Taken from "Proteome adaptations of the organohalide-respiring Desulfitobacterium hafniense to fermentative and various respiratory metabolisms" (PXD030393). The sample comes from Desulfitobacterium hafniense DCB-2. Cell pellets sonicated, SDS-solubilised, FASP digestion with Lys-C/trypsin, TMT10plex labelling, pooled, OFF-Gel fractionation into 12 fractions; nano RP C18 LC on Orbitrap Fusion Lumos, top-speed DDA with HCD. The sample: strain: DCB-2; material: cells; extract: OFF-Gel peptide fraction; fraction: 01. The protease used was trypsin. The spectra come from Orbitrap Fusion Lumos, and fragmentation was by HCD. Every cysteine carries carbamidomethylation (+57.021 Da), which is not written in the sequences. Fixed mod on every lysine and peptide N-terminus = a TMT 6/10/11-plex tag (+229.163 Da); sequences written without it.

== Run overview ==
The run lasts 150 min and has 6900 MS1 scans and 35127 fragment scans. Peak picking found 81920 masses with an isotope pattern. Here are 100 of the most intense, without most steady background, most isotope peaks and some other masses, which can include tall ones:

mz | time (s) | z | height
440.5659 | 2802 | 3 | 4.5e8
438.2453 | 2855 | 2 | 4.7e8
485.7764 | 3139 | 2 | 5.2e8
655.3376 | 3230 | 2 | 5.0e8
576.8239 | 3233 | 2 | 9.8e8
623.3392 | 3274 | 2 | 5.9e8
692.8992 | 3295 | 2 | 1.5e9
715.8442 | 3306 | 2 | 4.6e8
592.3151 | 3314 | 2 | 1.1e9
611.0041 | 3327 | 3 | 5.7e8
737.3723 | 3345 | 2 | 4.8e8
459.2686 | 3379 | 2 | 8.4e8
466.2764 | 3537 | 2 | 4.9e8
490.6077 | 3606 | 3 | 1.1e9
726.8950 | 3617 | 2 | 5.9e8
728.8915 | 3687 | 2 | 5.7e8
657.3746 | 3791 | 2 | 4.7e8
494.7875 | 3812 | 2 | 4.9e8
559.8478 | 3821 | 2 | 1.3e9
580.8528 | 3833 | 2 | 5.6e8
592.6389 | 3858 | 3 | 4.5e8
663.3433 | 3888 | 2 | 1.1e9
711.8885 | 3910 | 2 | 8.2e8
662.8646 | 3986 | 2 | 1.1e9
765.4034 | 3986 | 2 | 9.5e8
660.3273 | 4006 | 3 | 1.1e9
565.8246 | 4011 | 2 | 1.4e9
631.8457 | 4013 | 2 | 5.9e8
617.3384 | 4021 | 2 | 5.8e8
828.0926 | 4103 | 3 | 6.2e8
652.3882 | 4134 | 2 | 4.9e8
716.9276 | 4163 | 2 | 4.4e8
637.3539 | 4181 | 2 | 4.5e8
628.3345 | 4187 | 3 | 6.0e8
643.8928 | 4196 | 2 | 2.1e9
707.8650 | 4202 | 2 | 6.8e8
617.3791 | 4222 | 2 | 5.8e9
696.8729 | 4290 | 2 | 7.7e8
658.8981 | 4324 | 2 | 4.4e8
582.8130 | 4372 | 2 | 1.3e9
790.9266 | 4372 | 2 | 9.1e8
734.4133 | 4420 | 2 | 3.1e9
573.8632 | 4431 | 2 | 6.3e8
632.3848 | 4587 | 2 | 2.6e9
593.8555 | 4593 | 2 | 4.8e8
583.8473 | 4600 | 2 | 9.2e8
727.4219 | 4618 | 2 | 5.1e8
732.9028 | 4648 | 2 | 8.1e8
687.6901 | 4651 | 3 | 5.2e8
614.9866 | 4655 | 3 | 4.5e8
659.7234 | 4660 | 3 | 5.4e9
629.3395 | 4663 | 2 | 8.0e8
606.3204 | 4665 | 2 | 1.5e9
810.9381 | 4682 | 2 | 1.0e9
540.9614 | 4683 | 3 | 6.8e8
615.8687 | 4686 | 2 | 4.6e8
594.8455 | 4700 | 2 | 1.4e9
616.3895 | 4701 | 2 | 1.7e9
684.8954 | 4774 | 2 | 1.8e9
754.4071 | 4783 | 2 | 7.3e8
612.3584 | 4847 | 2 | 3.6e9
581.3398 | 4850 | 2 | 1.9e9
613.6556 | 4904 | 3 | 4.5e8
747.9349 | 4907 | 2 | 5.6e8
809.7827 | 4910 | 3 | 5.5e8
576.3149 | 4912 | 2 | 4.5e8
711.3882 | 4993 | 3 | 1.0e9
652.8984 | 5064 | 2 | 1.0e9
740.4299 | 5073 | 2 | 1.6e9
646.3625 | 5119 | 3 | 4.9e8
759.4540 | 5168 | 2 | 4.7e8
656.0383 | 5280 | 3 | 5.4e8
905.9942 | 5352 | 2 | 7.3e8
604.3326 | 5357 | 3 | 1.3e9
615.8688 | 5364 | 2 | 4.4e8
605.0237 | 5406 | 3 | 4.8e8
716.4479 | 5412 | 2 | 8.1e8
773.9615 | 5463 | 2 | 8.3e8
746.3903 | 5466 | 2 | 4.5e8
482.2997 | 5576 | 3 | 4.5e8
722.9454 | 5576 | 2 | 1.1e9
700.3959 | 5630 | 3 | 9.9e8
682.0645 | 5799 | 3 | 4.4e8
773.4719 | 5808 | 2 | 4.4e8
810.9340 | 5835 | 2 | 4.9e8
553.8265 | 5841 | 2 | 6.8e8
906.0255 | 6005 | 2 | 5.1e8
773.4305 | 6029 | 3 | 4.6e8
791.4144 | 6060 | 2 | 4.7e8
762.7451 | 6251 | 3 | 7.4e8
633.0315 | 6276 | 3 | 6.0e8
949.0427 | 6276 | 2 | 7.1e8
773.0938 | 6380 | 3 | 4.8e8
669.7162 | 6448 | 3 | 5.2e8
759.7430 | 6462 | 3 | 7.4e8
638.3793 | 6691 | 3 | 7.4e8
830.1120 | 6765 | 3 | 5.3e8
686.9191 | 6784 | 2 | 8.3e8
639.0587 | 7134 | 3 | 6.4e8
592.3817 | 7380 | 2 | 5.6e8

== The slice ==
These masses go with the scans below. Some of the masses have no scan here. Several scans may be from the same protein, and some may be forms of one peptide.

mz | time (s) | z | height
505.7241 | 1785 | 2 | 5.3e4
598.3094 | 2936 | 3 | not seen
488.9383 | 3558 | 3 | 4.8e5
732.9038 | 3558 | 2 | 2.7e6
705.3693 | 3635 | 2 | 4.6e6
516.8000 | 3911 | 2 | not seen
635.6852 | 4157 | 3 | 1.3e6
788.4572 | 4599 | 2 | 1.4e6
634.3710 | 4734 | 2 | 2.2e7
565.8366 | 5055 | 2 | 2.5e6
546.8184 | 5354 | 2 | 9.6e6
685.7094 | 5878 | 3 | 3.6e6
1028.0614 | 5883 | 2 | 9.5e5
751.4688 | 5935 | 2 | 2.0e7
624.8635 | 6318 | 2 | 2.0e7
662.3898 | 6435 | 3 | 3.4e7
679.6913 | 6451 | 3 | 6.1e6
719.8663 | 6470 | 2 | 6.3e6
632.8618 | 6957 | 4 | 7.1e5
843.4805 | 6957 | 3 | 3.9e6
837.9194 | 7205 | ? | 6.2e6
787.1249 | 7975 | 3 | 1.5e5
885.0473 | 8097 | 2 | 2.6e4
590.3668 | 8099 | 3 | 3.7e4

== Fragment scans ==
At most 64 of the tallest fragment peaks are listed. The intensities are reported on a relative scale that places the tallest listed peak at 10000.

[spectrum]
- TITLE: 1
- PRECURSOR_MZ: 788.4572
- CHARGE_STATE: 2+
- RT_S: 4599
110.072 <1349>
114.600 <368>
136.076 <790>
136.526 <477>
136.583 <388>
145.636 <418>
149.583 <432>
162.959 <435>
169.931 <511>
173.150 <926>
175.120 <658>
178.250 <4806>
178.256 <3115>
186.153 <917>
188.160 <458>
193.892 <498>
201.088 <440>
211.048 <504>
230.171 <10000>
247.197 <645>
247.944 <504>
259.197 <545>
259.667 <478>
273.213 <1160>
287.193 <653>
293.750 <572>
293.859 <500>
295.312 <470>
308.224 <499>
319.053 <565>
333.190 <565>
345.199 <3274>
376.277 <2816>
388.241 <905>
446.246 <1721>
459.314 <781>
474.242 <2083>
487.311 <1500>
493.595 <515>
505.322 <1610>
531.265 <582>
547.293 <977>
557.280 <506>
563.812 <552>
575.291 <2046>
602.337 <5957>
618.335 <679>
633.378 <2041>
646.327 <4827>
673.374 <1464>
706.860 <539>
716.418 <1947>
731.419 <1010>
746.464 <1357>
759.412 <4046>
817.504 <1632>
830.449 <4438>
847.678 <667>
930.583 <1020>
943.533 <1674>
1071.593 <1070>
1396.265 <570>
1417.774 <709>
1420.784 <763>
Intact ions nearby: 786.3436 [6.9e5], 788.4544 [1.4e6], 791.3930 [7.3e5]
Suggested sequence: DETALAIQEK, 0.99
From: Chromosome segregation ATPase-like protein (Dhaf_2035, B8FRF7)
Assignments: whole tag = 230.171; b1 = 345.199; y1 = 376.277; a2 = 446.246; b2 = 474.242; y2-H2O = 487.311; y2 = 505.322; a3 = 547.293; b3-H2O = 557.280; b3 = 575.291; a4 = 618.335; y3 = 633.378; b4 = 646.327; a5 = 731.419; y4 = 746.464; b5 = 759.412; y5 = 817.504; b6 = 830.449; y6 = 930.583; b7 = 943.533; b8 = 1071.593

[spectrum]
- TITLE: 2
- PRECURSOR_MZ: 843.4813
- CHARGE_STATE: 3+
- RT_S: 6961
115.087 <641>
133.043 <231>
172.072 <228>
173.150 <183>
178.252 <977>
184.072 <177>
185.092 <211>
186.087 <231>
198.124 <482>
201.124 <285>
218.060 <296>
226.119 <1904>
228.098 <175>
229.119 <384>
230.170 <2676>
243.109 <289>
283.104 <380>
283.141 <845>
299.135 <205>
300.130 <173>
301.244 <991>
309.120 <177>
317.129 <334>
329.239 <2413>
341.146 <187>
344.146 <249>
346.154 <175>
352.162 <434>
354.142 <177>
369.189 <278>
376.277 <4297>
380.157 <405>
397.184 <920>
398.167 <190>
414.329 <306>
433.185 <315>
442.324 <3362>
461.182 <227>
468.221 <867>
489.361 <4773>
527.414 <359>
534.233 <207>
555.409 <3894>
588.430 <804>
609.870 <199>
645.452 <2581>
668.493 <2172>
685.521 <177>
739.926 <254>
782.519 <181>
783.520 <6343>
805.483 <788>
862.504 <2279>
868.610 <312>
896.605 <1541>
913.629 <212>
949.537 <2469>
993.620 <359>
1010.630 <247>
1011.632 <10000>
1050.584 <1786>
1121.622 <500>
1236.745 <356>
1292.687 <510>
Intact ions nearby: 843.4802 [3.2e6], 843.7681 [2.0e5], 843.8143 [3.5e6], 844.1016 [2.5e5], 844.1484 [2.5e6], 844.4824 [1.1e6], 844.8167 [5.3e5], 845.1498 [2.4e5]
Suggested sequence: VLLLDLDPQGNATSGCGVIK, 0.99
From: Sporulation initiation inhibitor protein Soj (Dhaf_4954, B8G0L0)
Assignments: imm. C(cam) = 133.043; GN internal = 172.072; QG internal = 186.087; PQ-CO internal = 198.124; LD-CO internal = 201.124; GC internal = 218.060; PQ internal = 226.119; LD internal = 229.119; whole tag = 230.170; GNA internal = 243.109; PQG internal = 283.141; QGN internal = 300.130; a1 = 301.244; CGV internal = 317.129; b1 = 329.239; DPQ internal = 341.146; DLD internal = 344.146; y1 = 376.277; PQGN internal = 397.184; DPQG internal = 398.167; a2 = 414.329; b2 = 442.324; PQGNA internal = 468.221; y2 = 489.361; a3 = 527.414; b3 = 555.409; y3 = 588.430; y4 = 645.452; b4 = 668.493; b5 = 783.520; y5 = 805.483; y6 = 862.504; a6 = 868.610; b6 = 896.605; y7 = 949.537; b7-H2O = 993.620; b7 = 1011.632; y8 = 1050.584; y9 = 1121.622; b9 = 1236.745; y11 = 1292.687

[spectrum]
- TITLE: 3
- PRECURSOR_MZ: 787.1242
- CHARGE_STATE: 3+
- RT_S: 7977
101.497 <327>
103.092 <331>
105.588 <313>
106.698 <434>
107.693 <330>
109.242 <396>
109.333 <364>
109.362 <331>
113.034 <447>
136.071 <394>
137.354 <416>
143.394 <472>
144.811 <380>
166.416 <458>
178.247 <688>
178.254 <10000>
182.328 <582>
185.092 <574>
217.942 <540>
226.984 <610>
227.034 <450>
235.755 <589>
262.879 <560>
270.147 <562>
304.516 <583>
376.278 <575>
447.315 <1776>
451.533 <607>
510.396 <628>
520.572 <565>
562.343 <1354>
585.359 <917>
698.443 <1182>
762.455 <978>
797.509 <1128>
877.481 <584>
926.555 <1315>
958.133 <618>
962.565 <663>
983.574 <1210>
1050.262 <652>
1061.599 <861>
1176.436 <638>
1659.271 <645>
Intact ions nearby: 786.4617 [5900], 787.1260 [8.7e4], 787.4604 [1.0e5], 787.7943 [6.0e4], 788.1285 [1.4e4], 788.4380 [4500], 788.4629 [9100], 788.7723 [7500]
Suggested sequence: INQLVEGLTTALDSLDAK, 0.99
From: Cobalamin B12-binding domain protein (Dhaf_0195, B8FZI0)
Assignments: y1 = 376.278; y2 = 447.315; y3 = 562.343; b3 = 585.359; b4 = 698.443; y5 = 762.455; b5 = 797.509; y6 = 877.481; b6 = 926.555; b7 = 983.574; y8 = 1061.599

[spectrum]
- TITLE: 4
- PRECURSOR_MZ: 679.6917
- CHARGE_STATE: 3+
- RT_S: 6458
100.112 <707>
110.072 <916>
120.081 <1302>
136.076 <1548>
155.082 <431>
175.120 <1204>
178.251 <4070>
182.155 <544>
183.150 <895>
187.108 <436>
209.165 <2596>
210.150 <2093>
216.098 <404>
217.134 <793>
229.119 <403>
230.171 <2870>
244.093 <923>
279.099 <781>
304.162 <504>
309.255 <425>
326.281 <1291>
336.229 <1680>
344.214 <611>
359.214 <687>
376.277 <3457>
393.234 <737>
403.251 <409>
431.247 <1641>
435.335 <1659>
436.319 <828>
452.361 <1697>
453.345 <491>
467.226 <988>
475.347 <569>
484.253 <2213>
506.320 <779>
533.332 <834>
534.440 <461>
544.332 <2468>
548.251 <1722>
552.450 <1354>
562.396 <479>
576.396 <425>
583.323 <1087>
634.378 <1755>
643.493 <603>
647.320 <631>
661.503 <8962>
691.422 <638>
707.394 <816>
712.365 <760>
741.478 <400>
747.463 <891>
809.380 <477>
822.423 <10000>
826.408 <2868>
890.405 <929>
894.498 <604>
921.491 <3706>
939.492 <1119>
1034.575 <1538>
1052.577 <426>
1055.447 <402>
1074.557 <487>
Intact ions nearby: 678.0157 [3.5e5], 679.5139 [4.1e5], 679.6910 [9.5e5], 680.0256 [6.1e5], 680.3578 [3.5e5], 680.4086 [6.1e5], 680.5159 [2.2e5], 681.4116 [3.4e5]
Suggested sequence: NSIYDVLINEVPM(ox)ER, 0.99
From: Sporulation initiation inhibitor protein Soj (Dhaf_4954, B8G0L0)
Assignments: imm. Y = 136.076; y1 = 175.120; whole tag = 230.171; y2 = 304.162; b1 = 344.214; a2 = 403.251; b2 = 431.247; y4-CH4SO = 484.253; b3 = 544.332; y4 = 548.251; y5-CH4SO = 583.323; y5 = 647.320; b4 = 707.394; y6-CH4SO = 712.365; b5 = 822.423; y7-CH4SO = 826.408; y7 = 890.405; b6 = 921.491; y8-CH4SO = 939.492; b7 = 1034.575; y9-CH4SO = 1052.577

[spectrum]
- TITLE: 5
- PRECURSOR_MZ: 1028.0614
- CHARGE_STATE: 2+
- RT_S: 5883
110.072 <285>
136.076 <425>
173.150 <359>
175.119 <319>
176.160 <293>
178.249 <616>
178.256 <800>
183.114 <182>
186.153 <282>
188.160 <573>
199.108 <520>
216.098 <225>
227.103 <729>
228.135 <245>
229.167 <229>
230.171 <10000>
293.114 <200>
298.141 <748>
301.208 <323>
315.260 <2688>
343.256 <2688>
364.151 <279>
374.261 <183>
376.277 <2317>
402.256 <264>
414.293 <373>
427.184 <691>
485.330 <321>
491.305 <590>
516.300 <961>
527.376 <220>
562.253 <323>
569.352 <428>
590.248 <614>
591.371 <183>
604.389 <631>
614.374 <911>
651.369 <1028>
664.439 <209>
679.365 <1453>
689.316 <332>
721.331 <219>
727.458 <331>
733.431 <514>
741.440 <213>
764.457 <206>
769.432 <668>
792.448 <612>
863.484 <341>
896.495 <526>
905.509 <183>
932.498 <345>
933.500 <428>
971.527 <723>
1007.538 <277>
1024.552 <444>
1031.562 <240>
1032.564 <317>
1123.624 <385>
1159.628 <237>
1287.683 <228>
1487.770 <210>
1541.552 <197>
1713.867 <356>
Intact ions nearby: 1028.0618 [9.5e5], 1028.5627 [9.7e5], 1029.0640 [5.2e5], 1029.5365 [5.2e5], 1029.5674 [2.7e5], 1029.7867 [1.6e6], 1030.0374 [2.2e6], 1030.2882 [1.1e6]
Suggested sequence: IPEAEYVQYEIDK, 0.99
From: Metal-dependent carboxypeptidase (Dhaf_2889, B8FXJ3)
Assignments: imm. Y = 136.076; whole tag = 230.171; PEA internal = 298.141; a1 = 315.260; b1 = 343.256; AEY internal = 364.151; y1 = 376.277; PEAE internal = 427.184; y2 = 491.305; b3 = 569.352; PEAEY internal = 590.248; y3 = 604.389; PEAEYV internal = 689.316; y4 = 733.431; a5 = 741.440; b5 = 769.432; y5 = 896.495; b6 = 932.498; y6-NH3 = 1007.538; y6 = 1024.552; b7 = 1031.562; y7 = 1123.624; b8 = 1159.628

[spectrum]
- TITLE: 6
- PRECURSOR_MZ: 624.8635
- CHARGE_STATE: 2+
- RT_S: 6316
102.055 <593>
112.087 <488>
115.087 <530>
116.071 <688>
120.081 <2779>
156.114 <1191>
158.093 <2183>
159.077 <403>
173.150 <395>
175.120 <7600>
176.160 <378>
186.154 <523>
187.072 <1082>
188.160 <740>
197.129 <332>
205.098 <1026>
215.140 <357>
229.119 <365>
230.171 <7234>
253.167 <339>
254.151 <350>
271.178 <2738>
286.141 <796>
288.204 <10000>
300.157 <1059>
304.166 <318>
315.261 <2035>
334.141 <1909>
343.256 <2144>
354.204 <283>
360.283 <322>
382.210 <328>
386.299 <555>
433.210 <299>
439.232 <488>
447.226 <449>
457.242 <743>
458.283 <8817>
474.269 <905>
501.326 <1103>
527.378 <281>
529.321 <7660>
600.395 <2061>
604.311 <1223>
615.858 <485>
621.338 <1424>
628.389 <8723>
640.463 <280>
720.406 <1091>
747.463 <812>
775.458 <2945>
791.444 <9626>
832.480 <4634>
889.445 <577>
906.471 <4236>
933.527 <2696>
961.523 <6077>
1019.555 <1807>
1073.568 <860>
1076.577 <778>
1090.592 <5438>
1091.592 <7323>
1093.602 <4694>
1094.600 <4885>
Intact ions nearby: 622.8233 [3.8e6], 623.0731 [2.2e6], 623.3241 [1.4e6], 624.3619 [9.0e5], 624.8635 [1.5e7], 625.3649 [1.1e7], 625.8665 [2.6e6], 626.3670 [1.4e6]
Suggested sequence: LDAVFGELR, 0.99
From: Metal-dependent carboxypeptidase (Dhaf_2889, B8FXJ3)
Assignments: imm. E = 102.055; imm. R-NH3 = 112.087; imm. F = 120.081; y1-NH3 = 158.093; DA-CO internal = 159.077; y1 = 175.120; DA internal = 187.072; FG internal = 205.098; whole tag = 230.171; y2-NH3 = 271.178; DAV internal = 286.141; y2 = 288.204; GEL internal = 300.157; VFG internal = 304.166; a1 = 315.261; FGE internal = 334.141; b1 = 343.256; DAVF internal = 433.210; FGEL internal = 447.226; y4-NH3 = 457.242; b2 = 458.283; y4 = 474.269; a3 = 501.326; b3 = 529.321; a4 = 600.395; y5-NH3 = 604.311; parent-H2O++ = 615.858; y5 = 621.338; b4 = 628.389; y6 = 720.406; a5 = 747.463; b5 = 775.458; y7 = 791.444; b6 = 832.480; y8-NH3 = 889.445; y8 = 906.471; a7 = 933.527; b7 = 961.523

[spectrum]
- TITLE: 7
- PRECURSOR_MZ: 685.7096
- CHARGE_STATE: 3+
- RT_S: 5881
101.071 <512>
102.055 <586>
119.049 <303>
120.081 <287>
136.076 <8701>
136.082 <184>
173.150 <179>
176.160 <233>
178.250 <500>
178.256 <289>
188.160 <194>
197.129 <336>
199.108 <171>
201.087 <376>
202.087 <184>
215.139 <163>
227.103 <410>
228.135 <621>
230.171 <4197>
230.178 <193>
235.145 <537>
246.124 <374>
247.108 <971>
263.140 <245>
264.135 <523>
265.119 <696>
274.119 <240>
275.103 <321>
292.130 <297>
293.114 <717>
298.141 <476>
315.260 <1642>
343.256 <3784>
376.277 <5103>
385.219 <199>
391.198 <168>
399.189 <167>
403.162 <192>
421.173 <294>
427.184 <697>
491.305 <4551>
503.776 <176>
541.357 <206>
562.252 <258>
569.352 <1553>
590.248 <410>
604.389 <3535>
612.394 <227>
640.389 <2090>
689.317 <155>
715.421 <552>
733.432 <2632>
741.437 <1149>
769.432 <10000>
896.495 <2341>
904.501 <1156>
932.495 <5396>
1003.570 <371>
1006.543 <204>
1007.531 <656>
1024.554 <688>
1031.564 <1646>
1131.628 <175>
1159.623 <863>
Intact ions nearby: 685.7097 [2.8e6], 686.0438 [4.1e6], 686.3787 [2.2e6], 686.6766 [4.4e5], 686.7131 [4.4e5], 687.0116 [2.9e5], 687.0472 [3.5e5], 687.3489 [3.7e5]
The same neutral mass as scan 5, at another charge and at about the same time. Recurring here: that scan's b7, b8, y1, y2, y3, y4, y5 and y6.
Suggested sequence: IPEAEYVQYEIDK, 0.99
From: Metal-dependent carboxypeptidase (Dhaf_2889, B8FXJ3)
Assignments: imm. Q = 101.071; imm. E = 102.055; imm. Y = 136.076; PE-CO internal = 199.108; EA internal = 201.087; PE internal = 227.103; VQ internal = 228.135; whole tag = 230.171; YV-CO internal = 235.145; YV internal = 263.140; QY-CO internal = 264.135; EY-CO internal = 265.119; EY-H2O internal = 275.103; QY internal = 292.130; EY internal = 293.114; PEA internal = 298.141; a1 = 315.260; b1 = 343.256; y1 = 376.277; YVQ internal = 391.198; QYE-H2O internal = 403.162; QYE internal = 421.173; PEAE internal = 427.184; y2 = 491.305; y6-H2O++ = 503.776; a3 = 541.357; b3 = 569.352; PEAEY internal = 590.248; y3 = 604.389; a4 = 612.394; b4 = 640.389; PEAEYV internal = 689.317; y4-H2O = 715.421; y4 = 733.432; a5 = 741.437; b5 = 769.432; y5 = 896.495; a6 = 904.501; b6 = 932.495; a7 = 1003.570; y6-H2O = 1006.543; y6-NH3 = 1007.531; y6 = 1024.554; b7 = 1031.564; a8 = 1131.628; b8 = 1159.623

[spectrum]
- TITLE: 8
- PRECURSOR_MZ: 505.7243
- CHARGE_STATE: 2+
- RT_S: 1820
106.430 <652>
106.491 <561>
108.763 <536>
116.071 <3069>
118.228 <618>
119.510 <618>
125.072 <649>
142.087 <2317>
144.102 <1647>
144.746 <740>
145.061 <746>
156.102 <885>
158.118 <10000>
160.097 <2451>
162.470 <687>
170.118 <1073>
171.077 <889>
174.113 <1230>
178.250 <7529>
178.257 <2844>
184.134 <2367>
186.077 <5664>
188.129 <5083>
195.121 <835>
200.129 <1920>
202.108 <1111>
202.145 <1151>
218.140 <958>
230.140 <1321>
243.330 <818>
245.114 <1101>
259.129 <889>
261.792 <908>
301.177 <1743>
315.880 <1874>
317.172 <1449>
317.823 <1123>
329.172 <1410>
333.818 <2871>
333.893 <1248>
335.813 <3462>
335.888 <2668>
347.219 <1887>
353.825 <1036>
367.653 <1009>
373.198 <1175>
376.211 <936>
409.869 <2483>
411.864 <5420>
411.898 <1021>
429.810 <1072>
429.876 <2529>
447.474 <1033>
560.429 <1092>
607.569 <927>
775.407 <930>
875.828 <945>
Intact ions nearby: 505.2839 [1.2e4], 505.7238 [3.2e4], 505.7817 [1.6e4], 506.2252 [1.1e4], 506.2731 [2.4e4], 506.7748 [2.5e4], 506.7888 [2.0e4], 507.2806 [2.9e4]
Suggested sequence: unidentified

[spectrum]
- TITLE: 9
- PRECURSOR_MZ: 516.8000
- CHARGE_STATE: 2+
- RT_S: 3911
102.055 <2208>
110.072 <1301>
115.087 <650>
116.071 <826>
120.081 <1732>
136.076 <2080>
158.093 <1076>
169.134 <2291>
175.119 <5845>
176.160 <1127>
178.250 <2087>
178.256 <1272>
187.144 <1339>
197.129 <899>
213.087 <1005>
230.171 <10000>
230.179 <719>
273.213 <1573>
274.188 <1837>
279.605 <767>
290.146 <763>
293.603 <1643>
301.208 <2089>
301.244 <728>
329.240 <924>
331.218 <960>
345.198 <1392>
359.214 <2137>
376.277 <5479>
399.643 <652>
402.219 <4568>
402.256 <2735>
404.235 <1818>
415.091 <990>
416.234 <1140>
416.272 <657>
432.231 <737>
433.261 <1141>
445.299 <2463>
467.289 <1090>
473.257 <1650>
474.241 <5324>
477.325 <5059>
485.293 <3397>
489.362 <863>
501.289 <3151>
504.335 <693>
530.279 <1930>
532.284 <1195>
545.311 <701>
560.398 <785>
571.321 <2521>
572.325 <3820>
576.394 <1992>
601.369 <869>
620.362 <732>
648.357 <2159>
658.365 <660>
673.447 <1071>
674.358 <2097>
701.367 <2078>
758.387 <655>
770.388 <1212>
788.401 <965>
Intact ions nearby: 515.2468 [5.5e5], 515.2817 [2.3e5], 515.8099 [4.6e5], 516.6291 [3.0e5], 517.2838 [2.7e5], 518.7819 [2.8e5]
Suggested sequence: SDIEIAR, 0.65; SDLEIAR, 0.15
These differ only by I and L, which have the same mass.
From: Molybdopterin oxidoreductase (Dhaf_4573, B8FWS6), if the peptide is right
Assignments under the best match: imm. E = 102.055; y1-NH3 = 158.093; y1 = 175.119; whole tag = 230.171; a2 = 404.235; b2 = 432.231; b3 = 545.311; y5 = 601.369; b4 = 674.358

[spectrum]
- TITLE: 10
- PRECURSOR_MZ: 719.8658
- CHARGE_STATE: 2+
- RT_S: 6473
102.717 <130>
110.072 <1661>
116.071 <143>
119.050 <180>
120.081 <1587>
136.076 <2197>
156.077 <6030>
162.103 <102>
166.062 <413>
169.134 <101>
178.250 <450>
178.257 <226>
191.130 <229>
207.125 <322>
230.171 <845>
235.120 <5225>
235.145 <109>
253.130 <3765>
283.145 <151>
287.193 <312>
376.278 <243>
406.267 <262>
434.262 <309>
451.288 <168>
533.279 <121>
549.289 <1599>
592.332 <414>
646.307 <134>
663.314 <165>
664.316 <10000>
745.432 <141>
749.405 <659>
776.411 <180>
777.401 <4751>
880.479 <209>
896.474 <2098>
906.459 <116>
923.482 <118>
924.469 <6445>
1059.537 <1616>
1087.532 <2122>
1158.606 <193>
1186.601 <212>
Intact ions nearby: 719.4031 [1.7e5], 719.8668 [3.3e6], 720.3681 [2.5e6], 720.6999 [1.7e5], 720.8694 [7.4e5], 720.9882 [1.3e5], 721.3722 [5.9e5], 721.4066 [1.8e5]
Suggested sequence: GFDDIFYVPH, 0.99
From: Homoserine O-acetyltransferase (metAA, B8FWT4)
Assignments: imm. H = 110.072; imm. F = 120.081; imm. Y = 136.076; y1 = 156.077; whole tag = 230.171; y2-H2O = 235.120; y2 = 253.130; b1 = 287.193; a2 = 406.267; b2 = 434.262; b3 = 549.289; b4-H2O = 646.307; b4 = 664.316; a5 = 749.405; b5 = 777.401; a6 = 896.474; b6-H2O = 906.459; b6 = 924.469; a7 = 1059.537; b7 = 1087.532; a8 = 1158.606; b8 = 1186.601

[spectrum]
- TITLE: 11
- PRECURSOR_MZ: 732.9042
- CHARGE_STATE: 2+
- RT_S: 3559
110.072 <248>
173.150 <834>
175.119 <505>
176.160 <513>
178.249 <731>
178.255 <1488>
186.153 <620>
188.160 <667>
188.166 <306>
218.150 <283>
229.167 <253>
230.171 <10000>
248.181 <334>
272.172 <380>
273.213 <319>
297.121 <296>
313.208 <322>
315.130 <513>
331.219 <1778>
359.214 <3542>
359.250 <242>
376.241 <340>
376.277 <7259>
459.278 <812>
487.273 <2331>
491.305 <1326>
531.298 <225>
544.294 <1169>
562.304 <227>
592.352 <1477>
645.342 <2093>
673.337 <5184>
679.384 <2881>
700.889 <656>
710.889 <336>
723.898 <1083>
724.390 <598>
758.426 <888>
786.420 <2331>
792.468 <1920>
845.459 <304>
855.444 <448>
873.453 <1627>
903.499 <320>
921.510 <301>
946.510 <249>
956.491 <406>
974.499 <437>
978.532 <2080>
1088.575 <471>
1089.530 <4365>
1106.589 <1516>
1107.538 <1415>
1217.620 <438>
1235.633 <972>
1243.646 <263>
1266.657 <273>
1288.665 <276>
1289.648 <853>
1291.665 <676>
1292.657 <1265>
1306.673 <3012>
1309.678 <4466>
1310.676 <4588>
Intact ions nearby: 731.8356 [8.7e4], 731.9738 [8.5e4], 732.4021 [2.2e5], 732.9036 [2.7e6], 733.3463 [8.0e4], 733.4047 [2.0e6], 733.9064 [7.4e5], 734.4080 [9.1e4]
Suggested sequence: EQGELSTDK, 0.99
From: Chromosome segregation ATPase-like protein (Dhaf_2035, B8FRF7)
Assignments: whole tag = 230.171; QGE-H2O internal = 297.121; QGE internal = 315.130; a1 = 331.219; b1 = 359.214; y1-NH3 = 359.250; y1 = 376.277; a2 = 459.278; b2 = 487.273; y2 = 491.305; b3 = 544.294; y3 = 592.352; a4 = 645.342; b4 = 673.337; y4 = 679.384; parent-H2O++ = 723.898; parent-NH3++ = 724.390; a5 = 758.426; b5 = 786.420; y5 = 792.468; a6 = 845.459; b6-H2O = 855.444; b6 = 873.453; y6-H2O = 903.499; y6 = 921.510; a7 = 946.510; b7-H2O = 956.491; b7 = 974.499; y7 = 978.532; y8-H2O = 1088.575; b8 = 1089.530; y8 = 1106.589

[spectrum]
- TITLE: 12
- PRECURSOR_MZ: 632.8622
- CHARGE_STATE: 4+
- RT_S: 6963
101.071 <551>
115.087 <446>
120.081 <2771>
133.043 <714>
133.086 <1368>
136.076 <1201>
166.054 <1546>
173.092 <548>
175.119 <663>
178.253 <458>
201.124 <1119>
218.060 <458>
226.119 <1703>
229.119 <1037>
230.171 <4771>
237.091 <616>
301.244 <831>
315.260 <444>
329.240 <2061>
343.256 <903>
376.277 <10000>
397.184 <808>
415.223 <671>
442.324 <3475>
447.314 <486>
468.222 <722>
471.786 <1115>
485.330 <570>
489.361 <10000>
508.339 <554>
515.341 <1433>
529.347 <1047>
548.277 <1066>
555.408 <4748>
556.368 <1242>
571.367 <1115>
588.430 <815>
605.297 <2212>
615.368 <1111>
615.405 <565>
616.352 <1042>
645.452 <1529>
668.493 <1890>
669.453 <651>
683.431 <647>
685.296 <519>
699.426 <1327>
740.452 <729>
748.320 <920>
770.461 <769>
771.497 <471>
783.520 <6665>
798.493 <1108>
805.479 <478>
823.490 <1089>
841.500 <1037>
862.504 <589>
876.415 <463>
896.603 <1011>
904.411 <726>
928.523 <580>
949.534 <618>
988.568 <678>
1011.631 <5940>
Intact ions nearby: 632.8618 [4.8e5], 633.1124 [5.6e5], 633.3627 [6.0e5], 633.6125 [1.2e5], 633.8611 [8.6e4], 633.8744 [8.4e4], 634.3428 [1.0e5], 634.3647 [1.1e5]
Same neutral mass as scan 2, at another charge and at about the same time. Recurring here: that scan's b7, y1, y2, y3, y4, y5, y6 and y7.
Suggested sequence: VLLLDLDPQGNATSGCGVIK, 0.99
From: Sporulation initiation inhibitor protein Soj (Dhaf_4954, B8G0L0)
Assignments: imm. Q = 101.071; imm. C(cam) = 133.043; AT internal = 173.092; LD-CO internal = 201.124; GC internal = 218.060; PQ internal = 226.119; LD internal = 229.119; whole tag = 230.171; a1 = 301.244; b1 = 329.240; y1 = 376.277; PQGN internal = 397.184; b2 = 442.324; PQGNA internal = 468.222; y2 = 489.361; b3 = 555.408; y3 = 588.430; y4 = 645.452; b4 = 668.493; b5 = 783.520; y5 = 805.479; y6 = 862.504; b6 = 896.603; y7 = 949.534; b7 = 1011.631

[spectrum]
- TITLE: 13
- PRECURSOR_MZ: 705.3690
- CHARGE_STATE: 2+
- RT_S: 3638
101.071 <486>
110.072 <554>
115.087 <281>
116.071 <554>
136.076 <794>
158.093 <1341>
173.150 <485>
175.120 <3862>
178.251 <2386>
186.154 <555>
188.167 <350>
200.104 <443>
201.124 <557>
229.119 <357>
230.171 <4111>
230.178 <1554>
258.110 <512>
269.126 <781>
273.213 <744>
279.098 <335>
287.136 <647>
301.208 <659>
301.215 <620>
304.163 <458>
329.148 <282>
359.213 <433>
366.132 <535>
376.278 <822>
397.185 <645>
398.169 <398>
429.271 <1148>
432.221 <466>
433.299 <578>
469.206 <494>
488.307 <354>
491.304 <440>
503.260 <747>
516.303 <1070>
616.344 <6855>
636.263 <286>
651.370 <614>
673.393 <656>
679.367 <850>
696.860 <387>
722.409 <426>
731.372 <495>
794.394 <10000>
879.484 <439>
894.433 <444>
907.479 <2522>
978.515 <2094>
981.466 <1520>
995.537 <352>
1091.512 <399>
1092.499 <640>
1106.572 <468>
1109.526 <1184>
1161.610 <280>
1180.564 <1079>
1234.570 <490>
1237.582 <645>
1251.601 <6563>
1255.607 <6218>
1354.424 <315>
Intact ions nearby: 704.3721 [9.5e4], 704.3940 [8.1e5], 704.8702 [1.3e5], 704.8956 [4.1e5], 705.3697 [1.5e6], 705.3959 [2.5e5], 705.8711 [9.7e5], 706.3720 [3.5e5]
Suggested sequence: AQSYDIAQER, 0.99
From: Dihydropteroate synthase DHPS (Dhaf_0722, B8FW00)
Assignments: imm. Q = 101.071; imm. Y = 136.076; y1-NH3 = 158.093; y1 = 175.120; AQ internal = 200.104; DI-CO internal = 201.124; DI internal = 229.119; whole tag = 230.171; QE internal = 258.110; a1 = 273.213; YD internal = 279.098; y2-NH3 = 287.136; b1 = 301.208; y2 = 304.163; AQE internal = 329.148; SYD internal = 366.132; b2 = 429.271; y3 = 432.221; a3 = 488.307; y4 = 503.260; b3 = 516.303; y5 = 616.344; a4 = 651.370; b4 = 679.367; parent-NH3++ = 696.860; y6 = 731.372; b5 = 794.394; a6 = 879.484; y7 = 894.433; b6 = 907.479; b7 = 978.515; y8 = 981.466; y9-H2O = 1091.512; y9-NH3 = 1092.499; b8 = 1106.572; y9 = 1109.526

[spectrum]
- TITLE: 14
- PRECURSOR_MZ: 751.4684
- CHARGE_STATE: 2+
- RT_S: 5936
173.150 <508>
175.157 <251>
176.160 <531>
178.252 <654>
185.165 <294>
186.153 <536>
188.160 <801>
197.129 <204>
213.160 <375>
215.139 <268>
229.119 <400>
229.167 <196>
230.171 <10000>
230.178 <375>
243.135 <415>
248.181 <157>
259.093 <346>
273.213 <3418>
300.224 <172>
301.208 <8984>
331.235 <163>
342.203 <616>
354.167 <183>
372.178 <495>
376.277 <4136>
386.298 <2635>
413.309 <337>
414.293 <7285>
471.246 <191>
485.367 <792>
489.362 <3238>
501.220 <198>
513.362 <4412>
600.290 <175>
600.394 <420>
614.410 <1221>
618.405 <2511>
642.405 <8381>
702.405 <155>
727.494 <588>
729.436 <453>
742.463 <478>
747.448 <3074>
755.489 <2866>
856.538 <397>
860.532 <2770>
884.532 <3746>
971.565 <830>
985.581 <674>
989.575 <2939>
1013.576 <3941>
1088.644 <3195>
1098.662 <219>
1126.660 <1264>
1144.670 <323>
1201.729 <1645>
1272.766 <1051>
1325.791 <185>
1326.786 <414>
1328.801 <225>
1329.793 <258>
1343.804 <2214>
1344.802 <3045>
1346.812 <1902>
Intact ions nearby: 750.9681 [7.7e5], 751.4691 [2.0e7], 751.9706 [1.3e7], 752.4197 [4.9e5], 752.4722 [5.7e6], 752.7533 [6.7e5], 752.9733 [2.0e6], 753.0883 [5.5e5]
Suggested sequence: AIVEIEELK, 0.99
From: Metal-dependent carboxypeptidase (Dhaf_2889, B8FXJ3)
Assignments: IV-CO internal = 185.165; IV internal = 213.160; EI-CO internal = 215.139; VE internal = 229.119; whole tag = 230.171; EI internal = 243.135; EE internal = 259.093; a1 = 273.213; b1 = 301.208; IVE internal = 342.203; EIE-H2O internal = 354.167; EIE internal = 372.178; y1 = 376.277; a2 = 386.298; b2 = 414.293; VEIE internal = 471.246; a3 = 485.367; y2 = 489.362; EIEE internal = 501.220; b3 = 513.362; y3-H2O = 600.394; a4 = 614.410; y3 = 618.405; b4 = 642.405; a5 = 727.494; y4-H2O = 729.436; parent-H2O++ = 742.463; y4 = 747.448; b5 = 755.489; a6 = 856.538; y5 = 860.532; b6 = 884.532; y6-H2O = 971.565; a7 = 985.581; y6 = 989.575; b7 = 1013.576; y7 = 1088.644; a8 = 1098.662; b8 = 1126.660; y8 = 1201.729

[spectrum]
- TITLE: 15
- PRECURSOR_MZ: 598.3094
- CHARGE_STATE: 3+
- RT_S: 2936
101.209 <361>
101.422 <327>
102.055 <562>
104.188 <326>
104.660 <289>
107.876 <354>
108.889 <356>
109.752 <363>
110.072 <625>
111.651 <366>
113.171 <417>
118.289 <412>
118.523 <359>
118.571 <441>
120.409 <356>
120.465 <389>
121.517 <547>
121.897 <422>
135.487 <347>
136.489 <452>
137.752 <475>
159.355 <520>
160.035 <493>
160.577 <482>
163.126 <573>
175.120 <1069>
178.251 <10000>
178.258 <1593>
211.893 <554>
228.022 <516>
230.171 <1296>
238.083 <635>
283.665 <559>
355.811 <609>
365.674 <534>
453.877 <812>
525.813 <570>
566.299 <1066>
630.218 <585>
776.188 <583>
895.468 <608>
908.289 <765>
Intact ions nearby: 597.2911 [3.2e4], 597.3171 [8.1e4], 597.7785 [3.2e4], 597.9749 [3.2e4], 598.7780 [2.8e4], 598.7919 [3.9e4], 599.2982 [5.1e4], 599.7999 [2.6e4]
Suggested sequence: unidentified

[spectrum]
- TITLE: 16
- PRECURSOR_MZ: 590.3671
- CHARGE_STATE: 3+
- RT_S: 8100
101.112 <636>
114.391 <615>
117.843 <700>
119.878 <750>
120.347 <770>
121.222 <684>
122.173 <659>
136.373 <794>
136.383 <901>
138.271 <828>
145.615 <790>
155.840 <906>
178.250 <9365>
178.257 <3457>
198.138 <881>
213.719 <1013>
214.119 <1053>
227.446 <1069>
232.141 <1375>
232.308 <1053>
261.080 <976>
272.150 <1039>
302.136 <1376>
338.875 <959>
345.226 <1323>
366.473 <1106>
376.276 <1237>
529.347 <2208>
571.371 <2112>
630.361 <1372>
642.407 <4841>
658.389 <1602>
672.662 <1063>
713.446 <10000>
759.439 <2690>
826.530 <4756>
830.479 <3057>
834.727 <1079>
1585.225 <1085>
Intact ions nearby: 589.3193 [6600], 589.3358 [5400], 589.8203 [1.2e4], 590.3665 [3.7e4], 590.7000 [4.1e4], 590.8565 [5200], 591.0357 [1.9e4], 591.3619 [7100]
Suggested sequence: DLLAALLATEALLGR, 0.99
From: Dihydropteroate synthase DHPS (Dhaf_0722, B8FW00)
Assignments: y2 = 232.141; ATE internal = 302.136; y3 = 345.226; y5 = 529.347; b3 = 571.371; b4 = 642.407; y6 = 658.389; b5 = 713.446; y7 = 759.439; b6 = 826.530; y8 = 830.479

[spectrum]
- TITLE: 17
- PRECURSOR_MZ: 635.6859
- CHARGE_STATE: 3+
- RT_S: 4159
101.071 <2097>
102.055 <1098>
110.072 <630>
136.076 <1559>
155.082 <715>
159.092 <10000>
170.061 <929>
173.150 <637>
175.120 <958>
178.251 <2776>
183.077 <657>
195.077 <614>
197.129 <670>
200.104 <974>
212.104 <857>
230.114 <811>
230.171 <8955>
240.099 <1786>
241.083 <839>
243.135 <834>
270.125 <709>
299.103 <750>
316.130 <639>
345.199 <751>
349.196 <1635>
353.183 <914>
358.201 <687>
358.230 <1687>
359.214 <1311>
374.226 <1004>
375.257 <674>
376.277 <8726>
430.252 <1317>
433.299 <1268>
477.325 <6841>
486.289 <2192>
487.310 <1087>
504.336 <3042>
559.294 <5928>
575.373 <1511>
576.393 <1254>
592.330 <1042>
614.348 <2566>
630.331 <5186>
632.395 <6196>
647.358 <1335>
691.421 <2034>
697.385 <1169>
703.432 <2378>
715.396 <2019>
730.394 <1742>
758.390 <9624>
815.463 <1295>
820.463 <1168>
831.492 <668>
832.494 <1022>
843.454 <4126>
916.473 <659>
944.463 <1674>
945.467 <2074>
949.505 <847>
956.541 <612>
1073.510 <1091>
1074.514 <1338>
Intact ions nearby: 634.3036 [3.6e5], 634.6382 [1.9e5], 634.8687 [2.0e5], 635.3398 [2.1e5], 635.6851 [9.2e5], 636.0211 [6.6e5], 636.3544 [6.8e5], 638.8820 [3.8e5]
Suggested sequence: QQQTQLEEDVTK, 0.99
From: Chromosome segregation ATPase-like protein (Dhaf_2035, B8FRF7)
Assignments: imm. Q = 101.071; imm. E = 102.055; whole tag = 230.171; b1 = 358.230; y1 = 376.277; y2 = 477.325; b2 = 486.289; y3 = 576.393; b3 = 614.348; y4 = 691.421; b4-H2O = 697.385; b4 = 715.396; a5 = 815.463; y5 = 820.463; b5 = 843.454; y6 = 949.505; b6 = 956.541
Looks chimeric with: EAEAQWEQAGAQK (3+, m/z 635.34): b2 = 430.252; y2 = 504.336; b3 = 559.294; y3 = 575.373; b4 = 630.331; y4 = 632.395; y5 = 703.432; b5 = 758.390; y6 = 831.492; b7 = 1073.510

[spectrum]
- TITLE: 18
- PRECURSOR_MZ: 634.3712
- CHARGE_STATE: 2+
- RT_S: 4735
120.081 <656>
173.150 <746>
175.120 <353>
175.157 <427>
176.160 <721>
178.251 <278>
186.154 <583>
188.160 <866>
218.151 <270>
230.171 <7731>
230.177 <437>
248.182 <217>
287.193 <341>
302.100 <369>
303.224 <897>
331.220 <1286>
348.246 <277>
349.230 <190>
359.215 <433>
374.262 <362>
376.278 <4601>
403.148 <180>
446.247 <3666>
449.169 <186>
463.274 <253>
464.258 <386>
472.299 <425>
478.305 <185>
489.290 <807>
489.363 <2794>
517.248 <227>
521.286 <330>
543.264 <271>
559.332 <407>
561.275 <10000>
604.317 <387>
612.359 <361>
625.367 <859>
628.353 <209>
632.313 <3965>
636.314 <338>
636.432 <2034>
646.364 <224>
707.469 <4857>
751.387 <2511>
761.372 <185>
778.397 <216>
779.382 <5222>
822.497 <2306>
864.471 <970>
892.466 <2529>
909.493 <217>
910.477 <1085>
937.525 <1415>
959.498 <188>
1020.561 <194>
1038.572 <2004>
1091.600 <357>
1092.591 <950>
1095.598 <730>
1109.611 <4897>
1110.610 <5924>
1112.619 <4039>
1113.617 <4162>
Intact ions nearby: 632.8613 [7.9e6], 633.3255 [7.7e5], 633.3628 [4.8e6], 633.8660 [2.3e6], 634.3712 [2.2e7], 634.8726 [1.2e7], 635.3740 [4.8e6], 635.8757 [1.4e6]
Suggested sequence: TDDAFLK, 0.99
From: Metal-dependent carboxypeptidase (Dhaf_2889, B8FXJ3)
Assignments: imm. F = 120.081; whole tag = 230.171; DDA internal = 302.100; a1 = 303.224; b1 = 331.220; y1 = 376.278; b2 = 446.247; DDAF internal = 449.169; y2 = 489.363; b3-H2O = 543.264; b3 = 561.275; a4 = 604.317; parent-H2O++ = 625.367; b4 = 632.313; y3 = 636.432; y4 = 707.469; a5 = 751.387; b5-H2O = 761.372; b5 = 779.382; y5 = 822.497; a6 = 864.471; b6 = 892.466; y6 = 937.525

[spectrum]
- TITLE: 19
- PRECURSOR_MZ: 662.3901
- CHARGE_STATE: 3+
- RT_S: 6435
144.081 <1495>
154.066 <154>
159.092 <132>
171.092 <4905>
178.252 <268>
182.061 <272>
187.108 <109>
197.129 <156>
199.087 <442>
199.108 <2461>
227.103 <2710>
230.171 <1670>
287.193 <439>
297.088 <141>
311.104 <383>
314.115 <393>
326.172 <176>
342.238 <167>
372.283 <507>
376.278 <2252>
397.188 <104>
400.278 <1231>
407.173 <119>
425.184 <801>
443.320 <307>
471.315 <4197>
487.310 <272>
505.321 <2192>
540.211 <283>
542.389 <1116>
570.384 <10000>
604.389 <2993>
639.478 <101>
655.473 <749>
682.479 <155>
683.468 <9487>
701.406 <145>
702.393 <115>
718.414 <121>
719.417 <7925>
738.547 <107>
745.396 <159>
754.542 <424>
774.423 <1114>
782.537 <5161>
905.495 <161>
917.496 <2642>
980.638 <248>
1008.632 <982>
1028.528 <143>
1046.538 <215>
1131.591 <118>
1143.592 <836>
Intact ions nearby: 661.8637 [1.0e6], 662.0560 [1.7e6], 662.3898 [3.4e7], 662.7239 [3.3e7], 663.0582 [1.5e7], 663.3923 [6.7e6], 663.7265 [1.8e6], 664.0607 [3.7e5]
Suggested sequence: not identified

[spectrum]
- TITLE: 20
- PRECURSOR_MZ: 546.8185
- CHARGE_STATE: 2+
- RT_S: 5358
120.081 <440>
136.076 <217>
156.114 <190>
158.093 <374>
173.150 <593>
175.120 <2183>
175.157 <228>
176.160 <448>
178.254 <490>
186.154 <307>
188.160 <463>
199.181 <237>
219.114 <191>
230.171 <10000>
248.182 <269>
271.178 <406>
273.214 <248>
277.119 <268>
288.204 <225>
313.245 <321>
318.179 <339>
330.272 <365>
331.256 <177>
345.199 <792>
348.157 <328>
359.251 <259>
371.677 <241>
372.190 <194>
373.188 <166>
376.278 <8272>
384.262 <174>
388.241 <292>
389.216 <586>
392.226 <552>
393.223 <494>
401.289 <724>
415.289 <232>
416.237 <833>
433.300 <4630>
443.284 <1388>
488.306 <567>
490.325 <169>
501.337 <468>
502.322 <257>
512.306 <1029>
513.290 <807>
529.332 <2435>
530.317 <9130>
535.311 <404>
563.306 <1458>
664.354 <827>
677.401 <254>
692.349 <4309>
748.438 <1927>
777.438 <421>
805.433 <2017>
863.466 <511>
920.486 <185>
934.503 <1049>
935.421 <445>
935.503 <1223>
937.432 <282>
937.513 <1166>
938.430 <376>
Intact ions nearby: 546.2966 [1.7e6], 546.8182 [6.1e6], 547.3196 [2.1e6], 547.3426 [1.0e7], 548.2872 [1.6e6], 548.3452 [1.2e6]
Suggested sequence: DAFELIR, 0.99
From: Cobalamin B12-binding domain protein (Dhaf_0195, B8FZI0)
Assignments: imm. F = 120.081; y1-NH3 = 158.093; y1 = 175.120; whole tag = 230.171; y2-NH3 = 271.178; y2 = 288.204; b1 = 345.199; AFE internal = 348.157; y3-NH3 = 384.262; a2 = 388.241; y3 = 401.289; b2 = 416.237; a3 = 535.311; b3 = 563.306; a4 = 664.354; y5 = 677.401; b4 = 692.349; y6 = 748.438; a5 = 777.438; b5 = 805.433

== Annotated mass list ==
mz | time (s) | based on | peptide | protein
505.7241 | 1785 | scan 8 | unlabelled | -
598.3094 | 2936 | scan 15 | unlabelled | -
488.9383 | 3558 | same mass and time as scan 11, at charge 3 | EQGELSTDK | Chromosome segregation ATPase-like protein (B8FRF7)
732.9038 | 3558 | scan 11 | EQGELSTDK | Chromosome segregation ATPase-like protein (B8FRF7)
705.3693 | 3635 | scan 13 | AQSYDIAQER | Dihydropteroate synthase DHPS (B8FW00)
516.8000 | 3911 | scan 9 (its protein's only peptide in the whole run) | SDIEIAR (uncertain) | Molybdopterin oxidoreductase (B8FWS6), if the peptide is right (rests on one peptide)
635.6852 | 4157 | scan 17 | QQQTQLEEDVTK | Chromosome segregation ATPase-like protein (B8FRF7)
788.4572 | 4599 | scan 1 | DETALAIQEK | Chromosome segregation ATPase-like protein (B8FRF7)
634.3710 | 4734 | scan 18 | TDDAFLK | Metal-dependent carboxypeptidase (B8FXJ3)
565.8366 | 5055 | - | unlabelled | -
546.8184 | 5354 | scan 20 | DAFELIR | Cobalamin B12-binding domain protein (B8FZI0)
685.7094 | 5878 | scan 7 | IPEAEYVQYEIDK | Metal-dependent carboxypeptidase (B8FXJ3)
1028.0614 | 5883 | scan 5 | IPEAEYVQYEIDK | Metal-dependent carboxypeptidase (B8FXJ3)
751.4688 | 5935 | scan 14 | AIVEIEELK | Metal-dependent carboxypeptidase (B8FXJ3)
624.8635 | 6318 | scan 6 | LDAVFGELR | Metal-dependent carboxypeptidase (B8FXJ3)
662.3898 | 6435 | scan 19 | unlabelled | -
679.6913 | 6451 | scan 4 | NSIYDVLINEVPM(ox)ER | Sporulation initiation inhibitor protein Soj (B8G0L0)
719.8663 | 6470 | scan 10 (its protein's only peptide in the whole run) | GFDDIFYVPH | metAA (rests on one peptide)
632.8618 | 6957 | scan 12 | VLLLDLDPQGNATSGCGVIK | Sporulation initiation inhibitor protein Soj (B8G0L0)
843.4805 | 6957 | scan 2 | VLLLDLDPQGNATSGCGVIK | Sporulation initiation inhibitor protein Soj (B8G0L0)
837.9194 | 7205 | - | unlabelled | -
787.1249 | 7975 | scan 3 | INQLVEGLTTALDSLDAK | Cobalamin B12-binding domain protein (B8FZI0)
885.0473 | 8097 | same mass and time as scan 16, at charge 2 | DLLAALLATEALLGR | Dihydropteroate synthase DHPS (B8FW00)
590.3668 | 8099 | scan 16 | DLLAALLATEALLGR | Dihydropteroate synthase DHPS (B8FW00)

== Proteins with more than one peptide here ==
- Scans 1, 11 and 17: 3 peptides of Chromosome segregation ATPase-like protein (Dhaf_2035, B8FRF7). These scans cover residues 343-354, 1094-1103 and 1158-1166 of its 1370 residues.
- Scans 2, 4 and 12: 2 peptides of Sporulation initiation inhibitor protein Soj (Dhaf_4954, B8G0L0). These scans cover residues 34-53 and 58-72 of its 253 residues.
- Scans 3 and 20: 2 peptides of Cobalamin B12-binding domain protein (Dhaf_0195, B8FZI0). These scans cover residues 33-50 and 201-207 of its 218 residues.
- Scans 5, 6, 7, 14 and 18: 4 peptides of Metal-dependent carboxypeptidase (Dhaf_2889, B8FXJ3). These scans cover residues 5-13, 99-111, 171-179 and 196-202 of its 502 residues.
- Scans 13 and 16: 2 peptides of Dihydropteroate synthase DHPS (Dhaf_0722, B8FW00). These scans cover residues 147-156 and 233-247 of its 269 residues.